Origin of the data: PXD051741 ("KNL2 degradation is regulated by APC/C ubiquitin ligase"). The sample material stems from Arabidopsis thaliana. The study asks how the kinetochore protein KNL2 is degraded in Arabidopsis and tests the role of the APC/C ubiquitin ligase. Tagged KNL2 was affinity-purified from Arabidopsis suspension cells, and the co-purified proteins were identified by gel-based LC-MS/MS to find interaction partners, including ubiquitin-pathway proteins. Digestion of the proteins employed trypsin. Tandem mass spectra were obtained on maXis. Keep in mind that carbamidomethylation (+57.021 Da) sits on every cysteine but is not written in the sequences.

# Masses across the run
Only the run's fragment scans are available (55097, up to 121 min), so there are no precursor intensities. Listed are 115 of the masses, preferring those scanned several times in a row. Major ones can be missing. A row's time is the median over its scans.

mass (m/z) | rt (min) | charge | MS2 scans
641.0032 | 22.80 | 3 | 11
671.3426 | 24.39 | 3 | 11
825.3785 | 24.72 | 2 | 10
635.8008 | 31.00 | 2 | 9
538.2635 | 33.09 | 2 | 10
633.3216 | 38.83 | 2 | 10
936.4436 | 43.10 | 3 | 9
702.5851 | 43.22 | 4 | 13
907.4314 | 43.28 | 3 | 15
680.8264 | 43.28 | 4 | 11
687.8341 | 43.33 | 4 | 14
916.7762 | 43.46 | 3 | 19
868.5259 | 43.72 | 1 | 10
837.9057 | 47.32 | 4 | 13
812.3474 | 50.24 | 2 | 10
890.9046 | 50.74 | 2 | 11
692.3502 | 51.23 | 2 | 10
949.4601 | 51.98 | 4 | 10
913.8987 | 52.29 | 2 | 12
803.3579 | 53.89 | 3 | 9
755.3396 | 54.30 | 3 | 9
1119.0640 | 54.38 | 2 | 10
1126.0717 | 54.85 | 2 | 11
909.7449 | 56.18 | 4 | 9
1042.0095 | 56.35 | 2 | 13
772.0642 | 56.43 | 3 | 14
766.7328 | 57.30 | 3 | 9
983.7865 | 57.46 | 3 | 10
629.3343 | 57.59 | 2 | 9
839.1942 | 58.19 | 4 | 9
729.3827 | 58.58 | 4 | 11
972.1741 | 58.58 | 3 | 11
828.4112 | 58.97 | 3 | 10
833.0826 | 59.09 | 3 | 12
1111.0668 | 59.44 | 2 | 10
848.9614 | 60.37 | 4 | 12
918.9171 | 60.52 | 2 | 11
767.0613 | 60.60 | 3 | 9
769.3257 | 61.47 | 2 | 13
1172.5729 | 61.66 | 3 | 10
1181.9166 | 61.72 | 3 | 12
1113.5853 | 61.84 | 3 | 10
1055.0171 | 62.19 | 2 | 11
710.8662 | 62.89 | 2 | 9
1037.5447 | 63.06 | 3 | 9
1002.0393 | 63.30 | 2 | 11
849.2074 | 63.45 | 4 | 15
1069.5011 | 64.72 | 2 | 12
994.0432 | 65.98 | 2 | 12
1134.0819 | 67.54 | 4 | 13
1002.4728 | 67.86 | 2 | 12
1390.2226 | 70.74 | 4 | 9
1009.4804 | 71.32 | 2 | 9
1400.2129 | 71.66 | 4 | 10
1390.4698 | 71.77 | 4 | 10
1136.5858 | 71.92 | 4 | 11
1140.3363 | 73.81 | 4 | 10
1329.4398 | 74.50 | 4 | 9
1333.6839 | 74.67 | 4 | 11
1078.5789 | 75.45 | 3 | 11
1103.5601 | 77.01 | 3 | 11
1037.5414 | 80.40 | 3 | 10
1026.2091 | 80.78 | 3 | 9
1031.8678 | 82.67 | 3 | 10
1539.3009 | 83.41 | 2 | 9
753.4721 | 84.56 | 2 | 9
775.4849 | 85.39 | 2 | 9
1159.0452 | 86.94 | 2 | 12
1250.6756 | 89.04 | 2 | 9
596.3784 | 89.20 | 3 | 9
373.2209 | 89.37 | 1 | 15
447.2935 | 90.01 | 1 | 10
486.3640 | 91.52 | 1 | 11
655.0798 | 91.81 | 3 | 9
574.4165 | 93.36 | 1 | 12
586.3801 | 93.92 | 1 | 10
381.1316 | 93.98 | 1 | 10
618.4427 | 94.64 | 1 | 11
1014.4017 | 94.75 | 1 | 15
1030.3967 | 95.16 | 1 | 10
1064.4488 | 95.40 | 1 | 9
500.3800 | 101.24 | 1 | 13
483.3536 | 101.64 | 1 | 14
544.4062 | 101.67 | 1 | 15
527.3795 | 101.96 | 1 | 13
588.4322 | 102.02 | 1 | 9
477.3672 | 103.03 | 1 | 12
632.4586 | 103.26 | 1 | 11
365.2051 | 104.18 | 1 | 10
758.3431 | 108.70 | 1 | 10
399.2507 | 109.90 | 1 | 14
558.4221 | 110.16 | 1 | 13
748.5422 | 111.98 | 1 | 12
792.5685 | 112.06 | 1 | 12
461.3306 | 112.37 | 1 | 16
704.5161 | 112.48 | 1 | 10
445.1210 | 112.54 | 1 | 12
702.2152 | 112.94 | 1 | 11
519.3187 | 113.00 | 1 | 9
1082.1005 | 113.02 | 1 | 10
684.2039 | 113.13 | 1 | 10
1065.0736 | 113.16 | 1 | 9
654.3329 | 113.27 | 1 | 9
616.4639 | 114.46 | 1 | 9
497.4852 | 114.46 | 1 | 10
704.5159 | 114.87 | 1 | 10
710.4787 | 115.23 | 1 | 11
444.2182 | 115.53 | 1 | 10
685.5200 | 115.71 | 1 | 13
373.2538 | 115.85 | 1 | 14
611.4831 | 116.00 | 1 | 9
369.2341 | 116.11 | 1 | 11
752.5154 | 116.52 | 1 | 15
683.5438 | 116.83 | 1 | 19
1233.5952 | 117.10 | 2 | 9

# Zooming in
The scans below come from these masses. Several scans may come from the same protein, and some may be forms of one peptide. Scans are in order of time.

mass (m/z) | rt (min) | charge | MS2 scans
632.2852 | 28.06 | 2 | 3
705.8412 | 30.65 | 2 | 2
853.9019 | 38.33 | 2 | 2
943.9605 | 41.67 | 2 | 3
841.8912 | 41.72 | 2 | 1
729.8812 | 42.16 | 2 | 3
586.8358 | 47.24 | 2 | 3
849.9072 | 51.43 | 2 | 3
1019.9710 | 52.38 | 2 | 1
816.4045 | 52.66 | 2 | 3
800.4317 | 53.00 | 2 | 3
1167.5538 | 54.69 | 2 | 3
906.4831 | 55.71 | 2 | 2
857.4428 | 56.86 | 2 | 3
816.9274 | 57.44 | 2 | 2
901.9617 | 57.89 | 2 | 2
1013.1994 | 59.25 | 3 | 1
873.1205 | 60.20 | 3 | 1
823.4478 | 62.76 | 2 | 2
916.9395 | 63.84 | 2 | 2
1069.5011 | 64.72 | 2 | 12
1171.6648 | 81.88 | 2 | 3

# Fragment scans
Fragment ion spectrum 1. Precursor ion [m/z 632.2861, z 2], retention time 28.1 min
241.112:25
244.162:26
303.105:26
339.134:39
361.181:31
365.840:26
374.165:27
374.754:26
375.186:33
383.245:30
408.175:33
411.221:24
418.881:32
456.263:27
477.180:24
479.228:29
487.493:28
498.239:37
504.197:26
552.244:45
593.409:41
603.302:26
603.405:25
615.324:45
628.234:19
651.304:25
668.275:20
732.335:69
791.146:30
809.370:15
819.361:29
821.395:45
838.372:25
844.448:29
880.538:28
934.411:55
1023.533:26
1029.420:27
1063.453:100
Ions assigned:
  1063.453 y9
  732.335 y6
  934.411 y8
  498.239 y4
  361.181 y3
Plausible peptides:
- SLESDFSHGER - almost certain

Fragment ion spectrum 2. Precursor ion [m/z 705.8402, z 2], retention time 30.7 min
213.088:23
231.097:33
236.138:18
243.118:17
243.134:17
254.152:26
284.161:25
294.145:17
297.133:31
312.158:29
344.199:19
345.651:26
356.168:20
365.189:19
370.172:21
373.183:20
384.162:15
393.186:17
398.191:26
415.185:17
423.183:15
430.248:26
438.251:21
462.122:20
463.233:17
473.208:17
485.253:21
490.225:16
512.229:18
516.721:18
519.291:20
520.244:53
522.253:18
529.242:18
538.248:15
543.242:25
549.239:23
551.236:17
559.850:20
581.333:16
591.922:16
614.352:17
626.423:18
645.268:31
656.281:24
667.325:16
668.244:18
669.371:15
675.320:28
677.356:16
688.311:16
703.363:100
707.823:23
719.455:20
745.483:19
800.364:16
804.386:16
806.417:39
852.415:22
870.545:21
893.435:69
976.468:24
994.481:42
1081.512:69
Ions assigned:
  893.435 y9
  1081.512 y11
  994.481 y10
  231.097 b2
  312.158 b3-18
  284.161 y3-17
  976.468 y10-18
  213.088 b2-18
  519.291 y5
  373.183 int(FAGP)
  677.356 y7
Plausible peptides:
- ETVSTSEGTFAGPK - almost certain

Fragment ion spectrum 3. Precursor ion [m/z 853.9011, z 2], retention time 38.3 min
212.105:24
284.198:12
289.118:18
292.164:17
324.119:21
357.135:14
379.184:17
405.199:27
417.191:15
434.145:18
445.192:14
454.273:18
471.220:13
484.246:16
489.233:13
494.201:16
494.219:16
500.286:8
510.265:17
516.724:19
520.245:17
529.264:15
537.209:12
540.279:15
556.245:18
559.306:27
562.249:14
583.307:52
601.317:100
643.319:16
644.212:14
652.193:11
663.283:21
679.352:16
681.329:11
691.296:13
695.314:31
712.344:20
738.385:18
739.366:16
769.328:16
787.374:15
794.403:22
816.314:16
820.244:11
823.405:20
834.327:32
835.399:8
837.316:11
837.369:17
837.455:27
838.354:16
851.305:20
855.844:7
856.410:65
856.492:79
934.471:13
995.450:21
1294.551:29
Ions assigned:
  695.314 y6-17
  1294.551 y12
  995.450 b10
  712.344 b7
  489.233 y9-18^2+
  284.198 b3
Plausible peptides:
- VAIEPSDPADM(ox)SALM(ox)K - highly likely

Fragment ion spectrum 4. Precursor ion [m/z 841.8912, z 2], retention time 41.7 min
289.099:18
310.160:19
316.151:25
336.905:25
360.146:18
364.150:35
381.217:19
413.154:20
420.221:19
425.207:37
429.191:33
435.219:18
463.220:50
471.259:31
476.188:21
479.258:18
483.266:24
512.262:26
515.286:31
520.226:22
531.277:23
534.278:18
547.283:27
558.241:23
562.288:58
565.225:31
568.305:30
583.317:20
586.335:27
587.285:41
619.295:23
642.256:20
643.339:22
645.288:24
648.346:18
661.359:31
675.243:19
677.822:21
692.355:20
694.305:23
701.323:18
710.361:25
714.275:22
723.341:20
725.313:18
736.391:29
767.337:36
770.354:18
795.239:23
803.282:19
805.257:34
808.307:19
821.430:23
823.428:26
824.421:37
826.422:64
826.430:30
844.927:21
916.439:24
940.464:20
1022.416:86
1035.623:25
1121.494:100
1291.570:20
Ions assigned:
  1121.494 y10
  562.288 b5
  463.220 b4
  364.150 int(ESF)
  661.359 b6
  316.151 b3
  619.295 y5
Plausible peptides:
- VESFVVNDSSDEIDK - highly likely

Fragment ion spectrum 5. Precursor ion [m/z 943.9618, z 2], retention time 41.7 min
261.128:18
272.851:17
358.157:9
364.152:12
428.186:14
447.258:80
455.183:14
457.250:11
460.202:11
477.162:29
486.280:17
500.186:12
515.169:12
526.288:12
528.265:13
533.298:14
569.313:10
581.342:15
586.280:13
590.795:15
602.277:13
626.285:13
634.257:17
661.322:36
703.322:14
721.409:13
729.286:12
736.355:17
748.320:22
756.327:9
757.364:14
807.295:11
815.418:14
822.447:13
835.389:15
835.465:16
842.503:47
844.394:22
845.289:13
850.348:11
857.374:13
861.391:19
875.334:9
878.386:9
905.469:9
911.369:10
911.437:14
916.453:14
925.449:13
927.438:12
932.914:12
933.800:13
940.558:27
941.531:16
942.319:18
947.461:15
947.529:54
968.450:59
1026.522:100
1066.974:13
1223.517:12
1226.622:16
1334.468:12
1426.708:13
Ions assigned:
  1026.522 y10
  748.320 b7
  861.391 b8
  261.128 b2
  1226.622 y12
  911.437 y9-18
  815.418 y8
  1426.708 y14
Plausible peptides:
- LM(ox)AEEASLPNASDQGLPK - highly likely

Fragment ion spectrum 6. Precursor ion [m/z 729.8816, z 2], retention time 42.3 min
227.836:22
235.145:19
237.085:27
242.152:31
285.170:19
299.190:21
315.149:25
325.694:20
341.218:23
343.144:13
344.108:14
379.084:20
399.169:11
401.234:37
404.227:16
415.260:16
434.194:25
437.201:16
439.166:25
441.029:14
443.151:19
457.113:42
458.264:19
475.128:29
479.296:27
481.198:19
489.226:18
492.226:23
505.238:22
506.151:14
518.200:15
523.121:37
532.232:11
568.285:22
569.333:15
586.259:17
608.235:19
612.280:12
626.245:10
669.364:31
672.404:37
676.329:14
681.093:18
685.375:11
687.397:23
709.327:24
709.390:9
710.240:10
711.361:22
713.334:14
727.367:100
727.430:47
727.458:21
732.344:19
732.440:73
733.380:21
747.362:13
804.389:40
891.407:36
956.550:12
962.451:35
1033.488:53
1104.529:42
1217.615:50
Ions assigned:
  1033.488 y11
  1217.615 y13
  1104.529 y12
  804.389 y8
  891.407 y9
  962.451 y10
  242.152 b2
  479.296 b5-18
  434.194 y4
  437.201 y9-18^2+
  676.329 y6
  747.362 y7
Plausible peptides:
- QILAAASGALESN(deam)GR - highly likely

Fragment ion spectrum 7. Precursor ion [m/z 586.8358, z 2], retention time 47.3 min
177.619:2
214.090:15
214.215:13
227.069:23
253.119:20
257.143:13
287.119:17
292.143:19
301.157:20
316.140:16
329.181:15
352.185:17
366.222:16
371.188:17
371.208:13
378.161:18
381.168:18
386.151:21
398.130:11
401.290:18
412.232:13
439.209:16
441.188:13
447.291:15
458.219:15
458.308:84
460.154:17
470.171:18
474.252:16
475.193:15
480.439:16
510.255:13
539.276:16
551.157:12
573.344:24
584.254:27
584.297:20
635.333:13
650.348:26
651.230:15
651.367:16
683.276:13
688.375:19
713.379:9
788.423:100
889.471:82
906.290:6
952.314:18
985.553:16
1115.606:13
Ions assigned:
  788.423 y8
  458.308 y4
  889.471 y9
  573.344 y5
  401.290 y3
Plausible peptides:
- GIITGSADGLLR - highly likely

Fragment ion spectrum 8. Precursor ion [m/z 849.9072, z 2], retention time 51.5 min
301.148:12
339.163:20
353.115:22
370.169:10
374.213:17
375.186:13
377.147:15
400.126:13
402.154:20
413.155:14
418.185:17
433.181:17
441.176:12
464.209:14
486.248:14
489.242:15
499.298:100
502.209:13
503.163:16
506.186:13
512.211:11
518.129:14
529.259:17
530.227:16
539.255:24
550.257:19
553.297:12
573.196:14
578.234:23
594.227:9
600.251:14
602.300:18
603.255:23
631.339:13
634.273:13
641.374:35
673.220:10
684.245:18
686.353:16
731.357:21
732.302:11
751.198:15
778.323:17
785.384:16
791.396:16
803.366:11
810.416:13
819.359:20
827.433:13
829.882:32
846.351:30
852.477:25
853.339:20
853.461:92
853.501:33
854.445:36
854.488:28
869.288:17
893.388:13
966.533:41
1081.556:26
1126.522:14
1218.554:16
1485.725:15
Ions assigned:
  499.298 y5
  853.461 y9
  966.533 y10
  641.374 y7
  846.351 b8
  1081.556 y11
  530.227 int(DWDL)
  600.251 b6-18
Plausible peptides:
- AASSDWDLPDAAPGIGR - highly likely

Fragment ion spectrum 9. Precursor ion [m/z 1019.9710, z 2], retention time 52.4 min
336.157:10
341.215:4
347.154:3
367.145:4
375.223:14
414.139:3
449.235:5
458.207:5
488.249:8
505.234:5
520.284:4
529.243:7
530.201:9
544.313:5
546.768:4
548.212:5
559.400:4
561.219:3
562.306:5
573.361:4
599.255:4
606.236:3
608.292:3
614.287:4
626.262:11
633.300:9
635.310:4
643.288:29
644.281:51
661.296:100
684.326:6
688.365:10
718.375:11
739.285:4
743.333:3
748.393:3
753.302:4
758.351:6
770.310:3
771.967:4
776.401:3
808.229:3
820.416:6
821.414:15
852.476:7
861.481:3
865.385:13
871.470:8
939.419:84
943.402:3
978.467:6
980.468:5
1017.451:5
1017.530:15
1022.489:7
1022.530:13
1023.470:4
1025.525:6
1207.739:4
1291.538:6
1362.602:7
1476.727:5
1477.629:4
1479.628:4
Ions assigned:
  375.223 y3
  336.157 b3
  1362.602 y12
  1291.538 y11
  449.235 b4
  544.313 b5-18
  573.361 y5
  1477.629 y13
  748.393 b7
Plausible peptides:
- TYALLDADDDEDEVVVEK - highly likely

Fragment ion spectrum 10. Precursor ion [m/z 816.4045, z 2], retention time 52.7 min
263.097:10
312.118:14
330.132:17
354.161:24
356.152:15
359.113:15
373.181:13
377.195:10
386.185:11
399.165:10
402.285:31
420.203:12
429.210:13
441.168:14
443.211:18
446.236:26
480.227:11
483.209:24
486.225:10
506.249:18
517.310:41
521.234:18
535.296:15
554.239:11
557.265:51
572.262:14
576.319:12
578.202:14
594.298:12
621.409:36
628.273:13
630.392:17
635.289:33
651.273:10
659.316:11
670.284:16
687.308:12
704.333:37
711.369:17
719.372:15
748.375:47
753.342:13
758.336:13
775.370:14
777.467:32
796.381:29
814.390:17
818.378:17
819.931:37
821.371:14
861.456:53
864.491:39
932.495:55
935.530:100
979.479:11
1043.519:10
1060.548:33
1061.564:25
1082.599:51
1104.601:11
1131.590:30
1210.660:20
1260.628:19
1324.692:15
Ions assigned:
  932.495 y8
  861.456 y7
  748.375 y6
  635.289 y5
  1060.548 y9
  1131.590 y10
  354.161 b3-18
  483.209 b4-18
  1260.628 y11
  506.249 y4
  443.211 int(LEEA)
  330.132 int(EEA)
  312.118 int(EEA-18)
  572.262 b5
  753.342 b7-18
  554.239 b5-18
  1043.519 y9-17
Plausible peptides:
- ELEEAQALLEETEK - almost certain

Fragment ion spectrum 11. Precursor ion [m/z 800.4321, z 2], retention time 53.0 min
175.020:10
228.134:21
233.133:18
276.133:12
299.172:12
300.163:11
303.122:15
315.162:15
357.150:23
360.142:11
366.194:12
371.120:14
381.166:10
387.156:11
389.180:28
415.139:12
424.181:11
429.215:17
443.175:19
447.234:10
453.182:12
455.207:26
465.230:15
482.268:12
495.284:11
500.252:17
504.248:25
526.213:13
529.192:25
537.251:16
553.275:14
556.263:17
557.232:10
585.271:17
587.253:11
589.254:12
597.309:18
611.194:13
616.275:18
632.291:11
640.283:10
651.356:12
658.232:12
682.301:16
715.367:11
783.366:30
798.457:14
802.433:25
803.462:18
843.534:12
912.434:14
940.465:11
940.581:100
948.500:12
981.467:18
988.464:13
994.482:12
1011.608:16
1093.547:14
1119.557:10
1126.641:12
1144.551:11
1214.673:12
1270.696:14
Ions assigned:
  940.581 y10
  1011.608 y11
  1270.696 y14
  589.254 b6
  1126.641 y12
  843.534 y9
  994.482 b11-18
Plausible peptides:
- ISEGSDAPAIAALGSLK - highly likely

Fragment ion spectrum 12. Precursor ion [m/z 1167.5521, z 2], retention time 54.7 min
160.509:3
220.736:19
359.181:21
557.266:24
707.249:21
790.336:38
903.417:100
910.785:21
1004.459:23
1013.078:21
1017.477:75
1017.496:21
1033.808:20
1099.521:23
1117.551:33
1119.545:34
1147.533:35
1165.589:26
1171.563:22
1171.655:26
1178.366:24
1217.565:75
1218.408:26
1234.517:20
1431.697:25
Ions assigned:
  903.417 b8
  1017.477 y9
  1217.565 y11
  790.336 b7
  1117.551 b10
  1431.697 y13
  1099.521 b10-18
  1004.459 b9
Plausible peptides:
- SSM(ox)EPEIITIAEPEVEESATR - highly likely

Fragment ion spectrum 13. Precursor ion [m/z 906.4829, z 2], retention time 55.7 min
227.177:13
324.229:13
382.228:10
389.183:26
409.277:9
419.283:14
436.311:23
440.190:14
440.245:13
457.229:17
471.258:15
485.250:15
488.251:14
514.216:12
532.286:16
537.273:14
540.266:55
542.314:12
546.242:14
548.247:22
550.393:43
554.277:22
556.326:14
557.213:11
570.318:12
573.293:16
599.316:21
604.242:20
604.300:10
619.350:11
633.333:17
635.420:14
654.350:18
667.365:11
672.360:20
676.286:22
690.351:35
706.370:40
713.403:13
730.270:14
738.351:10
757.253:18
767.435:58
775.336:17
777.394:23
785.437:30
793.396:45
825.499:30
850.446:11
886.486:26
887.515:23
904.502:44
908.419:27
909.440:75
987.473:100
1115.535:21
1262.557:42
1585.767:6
Ions assigned:
  987.473 y8
  793.396 y13^2+
  550.393 b5
  1262.557 y10
  825.499 b7
  389.183 int(LM(ox)Q)
  676.286 y5
  1115.535 y9
  324.229 b3
  227.177 b2
  1585.767 y13
Plausible peptides:
- ILPLLM(ox)QPTLEDQER - highly likely

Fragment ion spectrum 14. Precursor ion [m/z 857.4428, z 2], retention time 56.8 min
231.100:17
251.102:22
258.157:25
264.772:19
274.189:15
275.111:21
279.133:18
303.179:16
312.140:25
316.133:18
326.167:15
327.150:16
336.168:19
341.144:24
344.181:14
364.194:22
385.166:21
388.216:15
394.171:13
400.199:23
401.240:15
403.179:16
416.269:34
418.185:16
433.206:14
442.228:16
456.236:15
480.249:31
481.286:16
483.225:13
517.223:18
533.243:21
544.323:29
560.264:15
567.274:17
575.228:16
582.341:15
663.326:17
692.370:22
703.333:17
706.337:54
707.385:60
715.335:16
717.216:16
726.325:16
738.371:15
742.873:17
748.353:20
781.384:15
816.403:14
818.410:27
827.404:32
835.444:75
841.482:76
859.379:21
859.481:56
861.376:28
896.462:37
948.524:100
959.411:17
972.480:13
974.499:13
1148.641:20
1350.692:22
Ions assigned:
  948.524 y7
  835.444 y6
  707.385 y5
  416.269 y3
  544.323 y4
  818.410 y6-17
  1350.692 y11
  251.102 b2
  748.353 b7-18
  1148.641 y9
  303.179 y2
  401.240 int(SSIL)
Plausible peptides:
- SYLDSSILQYQLQR - almost certain

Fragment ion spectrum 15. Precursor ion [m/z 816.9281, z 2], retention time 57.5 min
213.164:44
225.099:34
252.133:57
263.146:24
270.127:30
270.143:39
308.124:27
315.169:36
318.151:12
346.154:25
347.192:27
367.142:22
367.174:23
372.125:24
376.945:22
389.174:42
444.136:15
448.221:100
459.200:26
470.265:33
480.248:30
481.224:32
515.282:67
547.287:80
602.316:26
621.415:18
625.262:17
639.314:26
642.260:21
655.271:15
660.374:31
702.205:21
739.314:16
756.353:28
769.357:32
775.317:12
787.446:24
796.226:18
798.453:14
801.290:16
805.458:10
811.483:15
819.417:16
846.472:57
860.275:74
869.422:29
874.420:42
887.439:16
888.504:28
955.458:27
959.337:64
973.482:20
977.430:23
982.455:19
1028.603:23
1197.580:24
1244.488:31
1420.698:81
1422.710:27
Ions assigned:
  448.221 y3
  1420.698 y13
  547.287 y4
  846.472 y7
  213.164 b2
  874.420 b9
  660.374 y5
  973.482 b10
Plausible peptides:
- IVSGSDDLSVIVWDK - highly likely

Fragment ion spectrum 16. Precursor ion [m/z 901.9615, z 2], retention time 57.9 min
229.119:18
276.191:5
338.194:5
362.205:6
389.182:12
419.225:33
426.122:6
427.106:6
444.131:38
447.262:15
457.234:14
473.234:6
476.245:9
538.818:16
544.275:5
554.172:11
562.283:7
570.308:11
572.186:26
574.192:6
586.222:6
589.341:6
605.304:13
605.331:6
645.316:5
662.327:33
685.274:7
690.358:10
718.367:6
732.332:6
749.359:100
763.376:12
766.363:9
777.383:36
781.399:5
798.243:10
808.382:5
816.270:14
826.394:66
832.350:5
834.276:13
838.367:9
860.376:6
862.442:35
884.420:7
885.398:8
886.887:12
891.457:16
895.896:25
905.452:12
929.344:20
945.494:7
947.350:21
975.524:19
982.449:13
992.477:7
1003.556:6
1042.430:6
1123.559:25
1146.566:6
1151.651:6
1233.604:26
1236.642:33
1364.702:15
Ions assigned:
  1233.604 y11
  229.119 b2
  457.234 b4
  570.308 b5
  476.245 y4
  945.494 y8
  718.367 y6
  589.341 y5
  1146.566 y10
Plausible peptides:
- VEIDISSNLNELDSVR - highly likely

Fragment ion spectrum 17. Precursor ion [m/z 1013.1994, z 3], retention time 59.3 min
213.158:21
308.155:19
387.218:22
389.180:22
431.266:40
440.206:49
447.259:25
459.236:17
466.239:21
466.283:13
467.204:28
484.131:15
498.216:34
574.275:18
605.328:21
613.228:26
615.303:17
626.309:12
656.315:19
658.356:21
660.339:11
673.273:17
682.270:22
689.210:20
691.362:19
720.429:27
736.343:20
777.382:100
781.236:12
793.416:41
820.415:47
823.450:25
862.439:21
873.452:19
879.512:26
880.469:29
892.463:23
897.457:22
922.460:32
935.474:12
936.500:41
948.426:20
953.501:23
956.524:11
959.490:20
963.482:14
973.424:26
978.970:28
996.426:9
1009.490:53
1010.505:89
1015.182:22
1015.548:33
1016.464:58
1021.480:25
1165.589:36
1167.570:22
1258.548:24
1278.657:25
Ions assigned:
  1009.490 y9
  793.416 y7
  431.266 y4
  1165.589 y11
  922.460 y8
  880.469 b17^2+
  1278.657 y12
  823.450 b16^2+
  953.501 b9
  213.158 b2
  873.452 y17-17^2+
  935.474 b9-18
  956.524 b19-18^2+
Plausible peptides:
- IVDDPDLGKPPQTGVLNLGVSENTFNIGK - highly likely

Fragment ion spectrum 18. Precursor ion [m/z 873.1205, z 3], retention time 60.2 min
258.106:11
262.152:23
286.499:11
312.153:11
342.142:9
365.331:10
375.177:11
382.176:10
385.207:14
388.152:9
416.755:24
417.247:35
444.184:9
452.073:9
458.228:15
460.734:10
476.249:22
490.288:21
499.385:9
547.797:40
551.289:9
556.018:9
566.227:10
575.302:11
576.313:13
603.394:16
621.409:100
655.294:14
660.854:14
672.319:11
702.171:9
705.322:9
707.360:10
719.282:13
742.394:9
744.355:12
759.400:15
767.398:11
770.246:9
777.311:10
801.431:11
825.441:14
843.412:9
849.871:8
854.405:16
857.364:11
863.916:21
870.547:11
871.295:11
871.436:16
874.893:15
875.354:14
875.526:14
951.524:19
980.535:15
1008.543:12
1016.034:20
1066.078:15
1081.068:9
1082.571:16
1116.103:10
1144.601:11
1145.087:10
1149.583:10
Ions assigned:
  1016.034 y20^2+
  854.405 b9-17
  980.535 y19^2+
  458.228 b5
  312.153 b3-18
  767.398 y7
  1144.601 y23^2+
  575.302 y11^2+
  1116.103 y22^2+
  1149.583 y11
Plausible peptides:
- DTLGAEAVNLVAGEKPADVYSGIATR - highly likely

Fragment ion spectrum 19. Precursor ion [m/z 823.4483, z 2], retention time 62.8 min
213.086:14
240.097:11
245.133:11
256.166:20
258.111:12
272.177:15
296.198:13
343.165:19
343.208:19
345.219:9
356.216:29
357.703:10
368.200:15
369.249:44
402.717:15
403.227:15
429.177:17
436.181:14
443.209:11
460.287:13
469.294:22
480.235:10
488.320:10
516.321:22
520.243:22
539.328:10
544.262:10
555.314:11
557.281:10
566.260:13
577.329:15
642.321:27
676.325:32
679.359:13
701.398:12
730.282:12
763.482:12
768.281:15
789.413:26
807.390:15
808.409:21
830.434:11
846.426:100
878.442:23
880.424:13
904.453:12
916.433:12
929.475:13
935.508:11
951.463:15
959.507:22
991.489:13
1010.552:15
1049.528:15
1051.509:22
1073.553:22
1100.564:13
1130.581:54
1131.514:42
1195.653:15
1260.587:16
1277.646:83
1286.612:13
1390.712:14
Ions assigned:
  846.426 y8
  1277.646 y12
  1130.581 y11
  369.249 b4
  676.325 y6
  789.413 y7
  516.321 b5
  1073.553 y10
  959.507 y9
  256.166 b3
  1390.712 y13
  488.320 a5
  557.281 y11-17^2+
  345.219 y3
Plausible peptides:
- GVVIFGNLGIESDGLR - almost certain

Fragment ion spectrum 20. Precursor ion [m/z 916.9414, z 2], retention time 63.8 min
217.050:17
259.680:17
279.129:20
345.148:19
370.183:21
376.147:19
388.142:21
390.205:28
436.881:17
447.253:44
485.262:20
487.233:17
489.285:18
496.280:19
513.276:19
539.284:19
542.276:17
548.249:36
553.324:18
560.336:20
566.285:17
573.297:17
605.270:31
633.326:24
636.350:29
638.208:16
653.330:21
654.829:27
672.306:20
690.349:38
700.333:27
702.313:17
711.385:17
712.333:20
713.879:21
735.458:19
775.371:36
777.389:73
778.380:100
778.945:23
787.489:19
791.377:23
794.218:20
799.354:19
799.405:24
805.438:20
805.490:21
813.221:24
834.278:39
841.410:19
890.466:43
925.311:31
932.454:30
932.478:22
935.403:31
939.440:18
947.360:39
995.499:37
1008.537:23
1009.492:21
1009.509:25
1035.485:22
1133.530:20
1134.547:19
Ions assigned:
  775.371 y7
  548.249 y4
  935.403 y8
  605.270 y5
  390.205 b3
  700.333 b5
  799.405 b6
  1133.530 y10
Plausible peptides:
- IFEYFVVCGLGPEM(ox)R - highly likely

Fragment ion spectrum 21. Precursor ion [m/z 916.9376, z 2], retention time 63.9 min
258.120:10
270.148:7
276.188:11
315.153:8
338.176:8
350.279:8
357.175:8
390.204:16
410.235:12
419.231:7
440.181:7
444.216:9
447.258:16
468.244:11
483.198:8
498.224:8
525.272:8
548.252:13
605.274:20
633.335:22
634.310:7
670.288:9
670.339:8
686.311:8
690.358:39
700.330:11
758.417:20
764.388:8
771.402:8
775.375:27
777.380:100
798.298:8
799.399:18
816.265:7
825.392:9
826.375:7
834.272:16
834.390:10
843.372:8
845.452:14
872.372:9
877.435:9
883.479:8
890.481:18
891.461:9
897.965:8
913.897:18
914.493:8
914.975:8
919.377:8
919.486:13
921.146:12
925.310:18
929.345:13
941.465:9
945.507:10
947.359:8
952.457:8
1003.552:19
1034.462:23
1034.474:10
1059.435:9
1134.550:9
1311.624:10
Same precursor as scan 20 and at about the same time. Recurring here: scan 20's b3, b5, b6, y4, y5 and y7.
Ions assigned:
  775.375 y7
  605.274 y5
  799.399 b6
  390.204 b3
  548.252 y4
  700.330 b5
  1034.474 y9
  771.402 a6
Plausible peptides:
- IFEYFVVCGLGPEM(ox)R - highly likely

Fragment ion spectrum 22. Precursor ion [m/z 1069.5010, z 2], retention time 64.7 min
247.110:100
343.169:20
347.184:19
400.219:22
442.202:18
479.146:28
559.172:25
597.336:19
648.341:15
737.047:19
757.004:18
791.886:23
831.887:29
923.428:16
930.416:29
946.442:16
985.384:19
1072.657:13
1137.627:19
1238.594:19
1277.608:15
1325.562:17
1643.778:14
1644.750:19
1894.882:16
Ions assigned: none made
Plausible peptides: no reliable match

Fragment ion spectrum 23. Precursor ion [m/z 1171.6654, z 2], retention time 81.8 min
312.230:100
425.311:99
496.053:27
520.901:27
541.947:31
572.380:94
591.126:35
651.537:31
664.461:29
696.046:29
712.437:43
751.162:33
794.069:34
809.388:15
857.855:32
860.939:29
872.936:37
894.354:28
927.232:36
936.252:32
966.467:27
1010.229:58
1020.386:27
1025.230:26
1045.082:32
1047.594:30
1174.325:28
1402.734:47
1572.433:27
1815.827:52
Ions assigned:
  312.230 b3
  425.311 b4
  572.380 b5
  1402.734 y13
Plausible peptides:
- VIVLFPLSASVELNSLGEDVLK - about even

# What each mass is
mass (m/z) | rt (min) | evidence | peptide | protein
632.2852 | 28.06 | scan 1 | SLESDFSHGER | VPS54
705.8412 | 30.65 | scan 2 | ETVSTSEGTFAGPK | SWO1
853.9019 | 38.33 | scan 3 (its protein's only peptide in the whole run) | VAIEPSDPADM(ox)SALM(ox)K | Elongation factor-like 1 (A0A654F9U8) (rests on one peptide)
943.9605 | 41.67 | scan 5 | LM(ox)AEEASLPNASDQGLPK | SWO1
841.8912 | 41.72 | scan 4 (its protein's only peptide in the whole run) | VESFVVNDSSDEIDK | Uncharacterized protein (A0A178UJH9) (rests on one peptide)
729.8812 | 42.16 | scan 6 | QILAAASGALESN(deam)GR | SCD1
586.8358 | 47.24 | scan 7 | GIITGSADGLLR | SCD1
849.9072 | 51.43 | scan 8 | AASSDWDLPDAAPGIGR | hypothetical protein (A0A654GF01)
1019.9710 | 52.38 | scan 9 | TYALLDADDDEDEVVVEK | ESP3
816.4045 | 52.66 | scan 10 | ELEEAQALLEETEK | TIF3A1
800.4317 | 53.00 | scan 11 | ISEGSDAPAIAALGSLK | Bms1-type G domain-containing protein (A0A654EGI8)
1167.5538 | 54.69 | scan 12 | SSM(ox)EPEIITIAEPEVEESATR | SCD1
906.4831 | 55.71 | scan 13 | ILPLLM(ox)QPTLEDQER | hypothetical protein (A0A654GF01)
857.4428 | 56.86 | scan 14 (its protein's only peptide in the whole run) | SYLDSSILQYQLQR | DUF7906 domain-containing protein (A0A178UTU7) (rests on one peptide)
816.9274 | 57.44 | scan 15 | IVSGSDDLSVIVWDK | SCD1
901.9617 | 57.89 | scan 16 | VEIDISSNLNELDSVR | ESP3
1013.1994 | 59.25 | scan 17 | IVDDPDLGKPPQTGVLNLGVSENTFNIGK | SWO1
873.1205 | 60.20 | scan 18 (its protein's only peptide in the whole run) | DTLGAEAVNLVAGEKPADVYSGIATR | RPOT2 (rests on one peptide)
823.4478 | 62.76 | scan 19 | GVVIFGNLGIESDGLR | TIF3A1
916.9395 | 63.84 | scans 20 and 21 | IFEYFVVCGLGPEM(ox)R | SCD1
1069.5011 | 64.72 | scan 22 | not assigned | -
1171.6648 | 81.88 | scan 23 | VIVLFPLSASVELNSLGEDVLK (uncertain) | Bms1-type G domain-containing protein (A0A654EGI8), if the peptide is right

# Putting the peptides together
- Scans 2, 5 and 17: 3 peptides of Protein SWOLLEN 1 (SWO1, F4JP43). These scans cover residues 1360-1377, 1491-1504 and 1765-1793 of its 2037 residues.
- Scans 6, 7, 12, 15, 20 and 21: 5 peptides of DENN domain and WD repeat-containing protein SCD1 (SCD1, Q8RXA7). These scans cover residues 4-18, 461-481, 502-516, 912-926 and 1076-1087 of its 1187 residues.
- Scans 8 and 13: 2 peptides of hypothetical protein (AN1_LOCUS26742, A0A654GF01). These scans cover residues 210-226 and 500-514 of its 1270 residues.
- Scans 9 and 16: 2 peptides of Pre-mRNA-splicing factor ATP-dependent RNA helicase DEAH1 (ESP3, Q8VY00). These scans cover residues 94-111 and 930-945 of its 1044 residues.
- Scans 10 and 19: 2 peptides of Eukaryotic translation initiation factor 3 subunit A (TIF3A1, Q9LD55). These scans cover residues 504-519 and 628-641 of its 987 residues.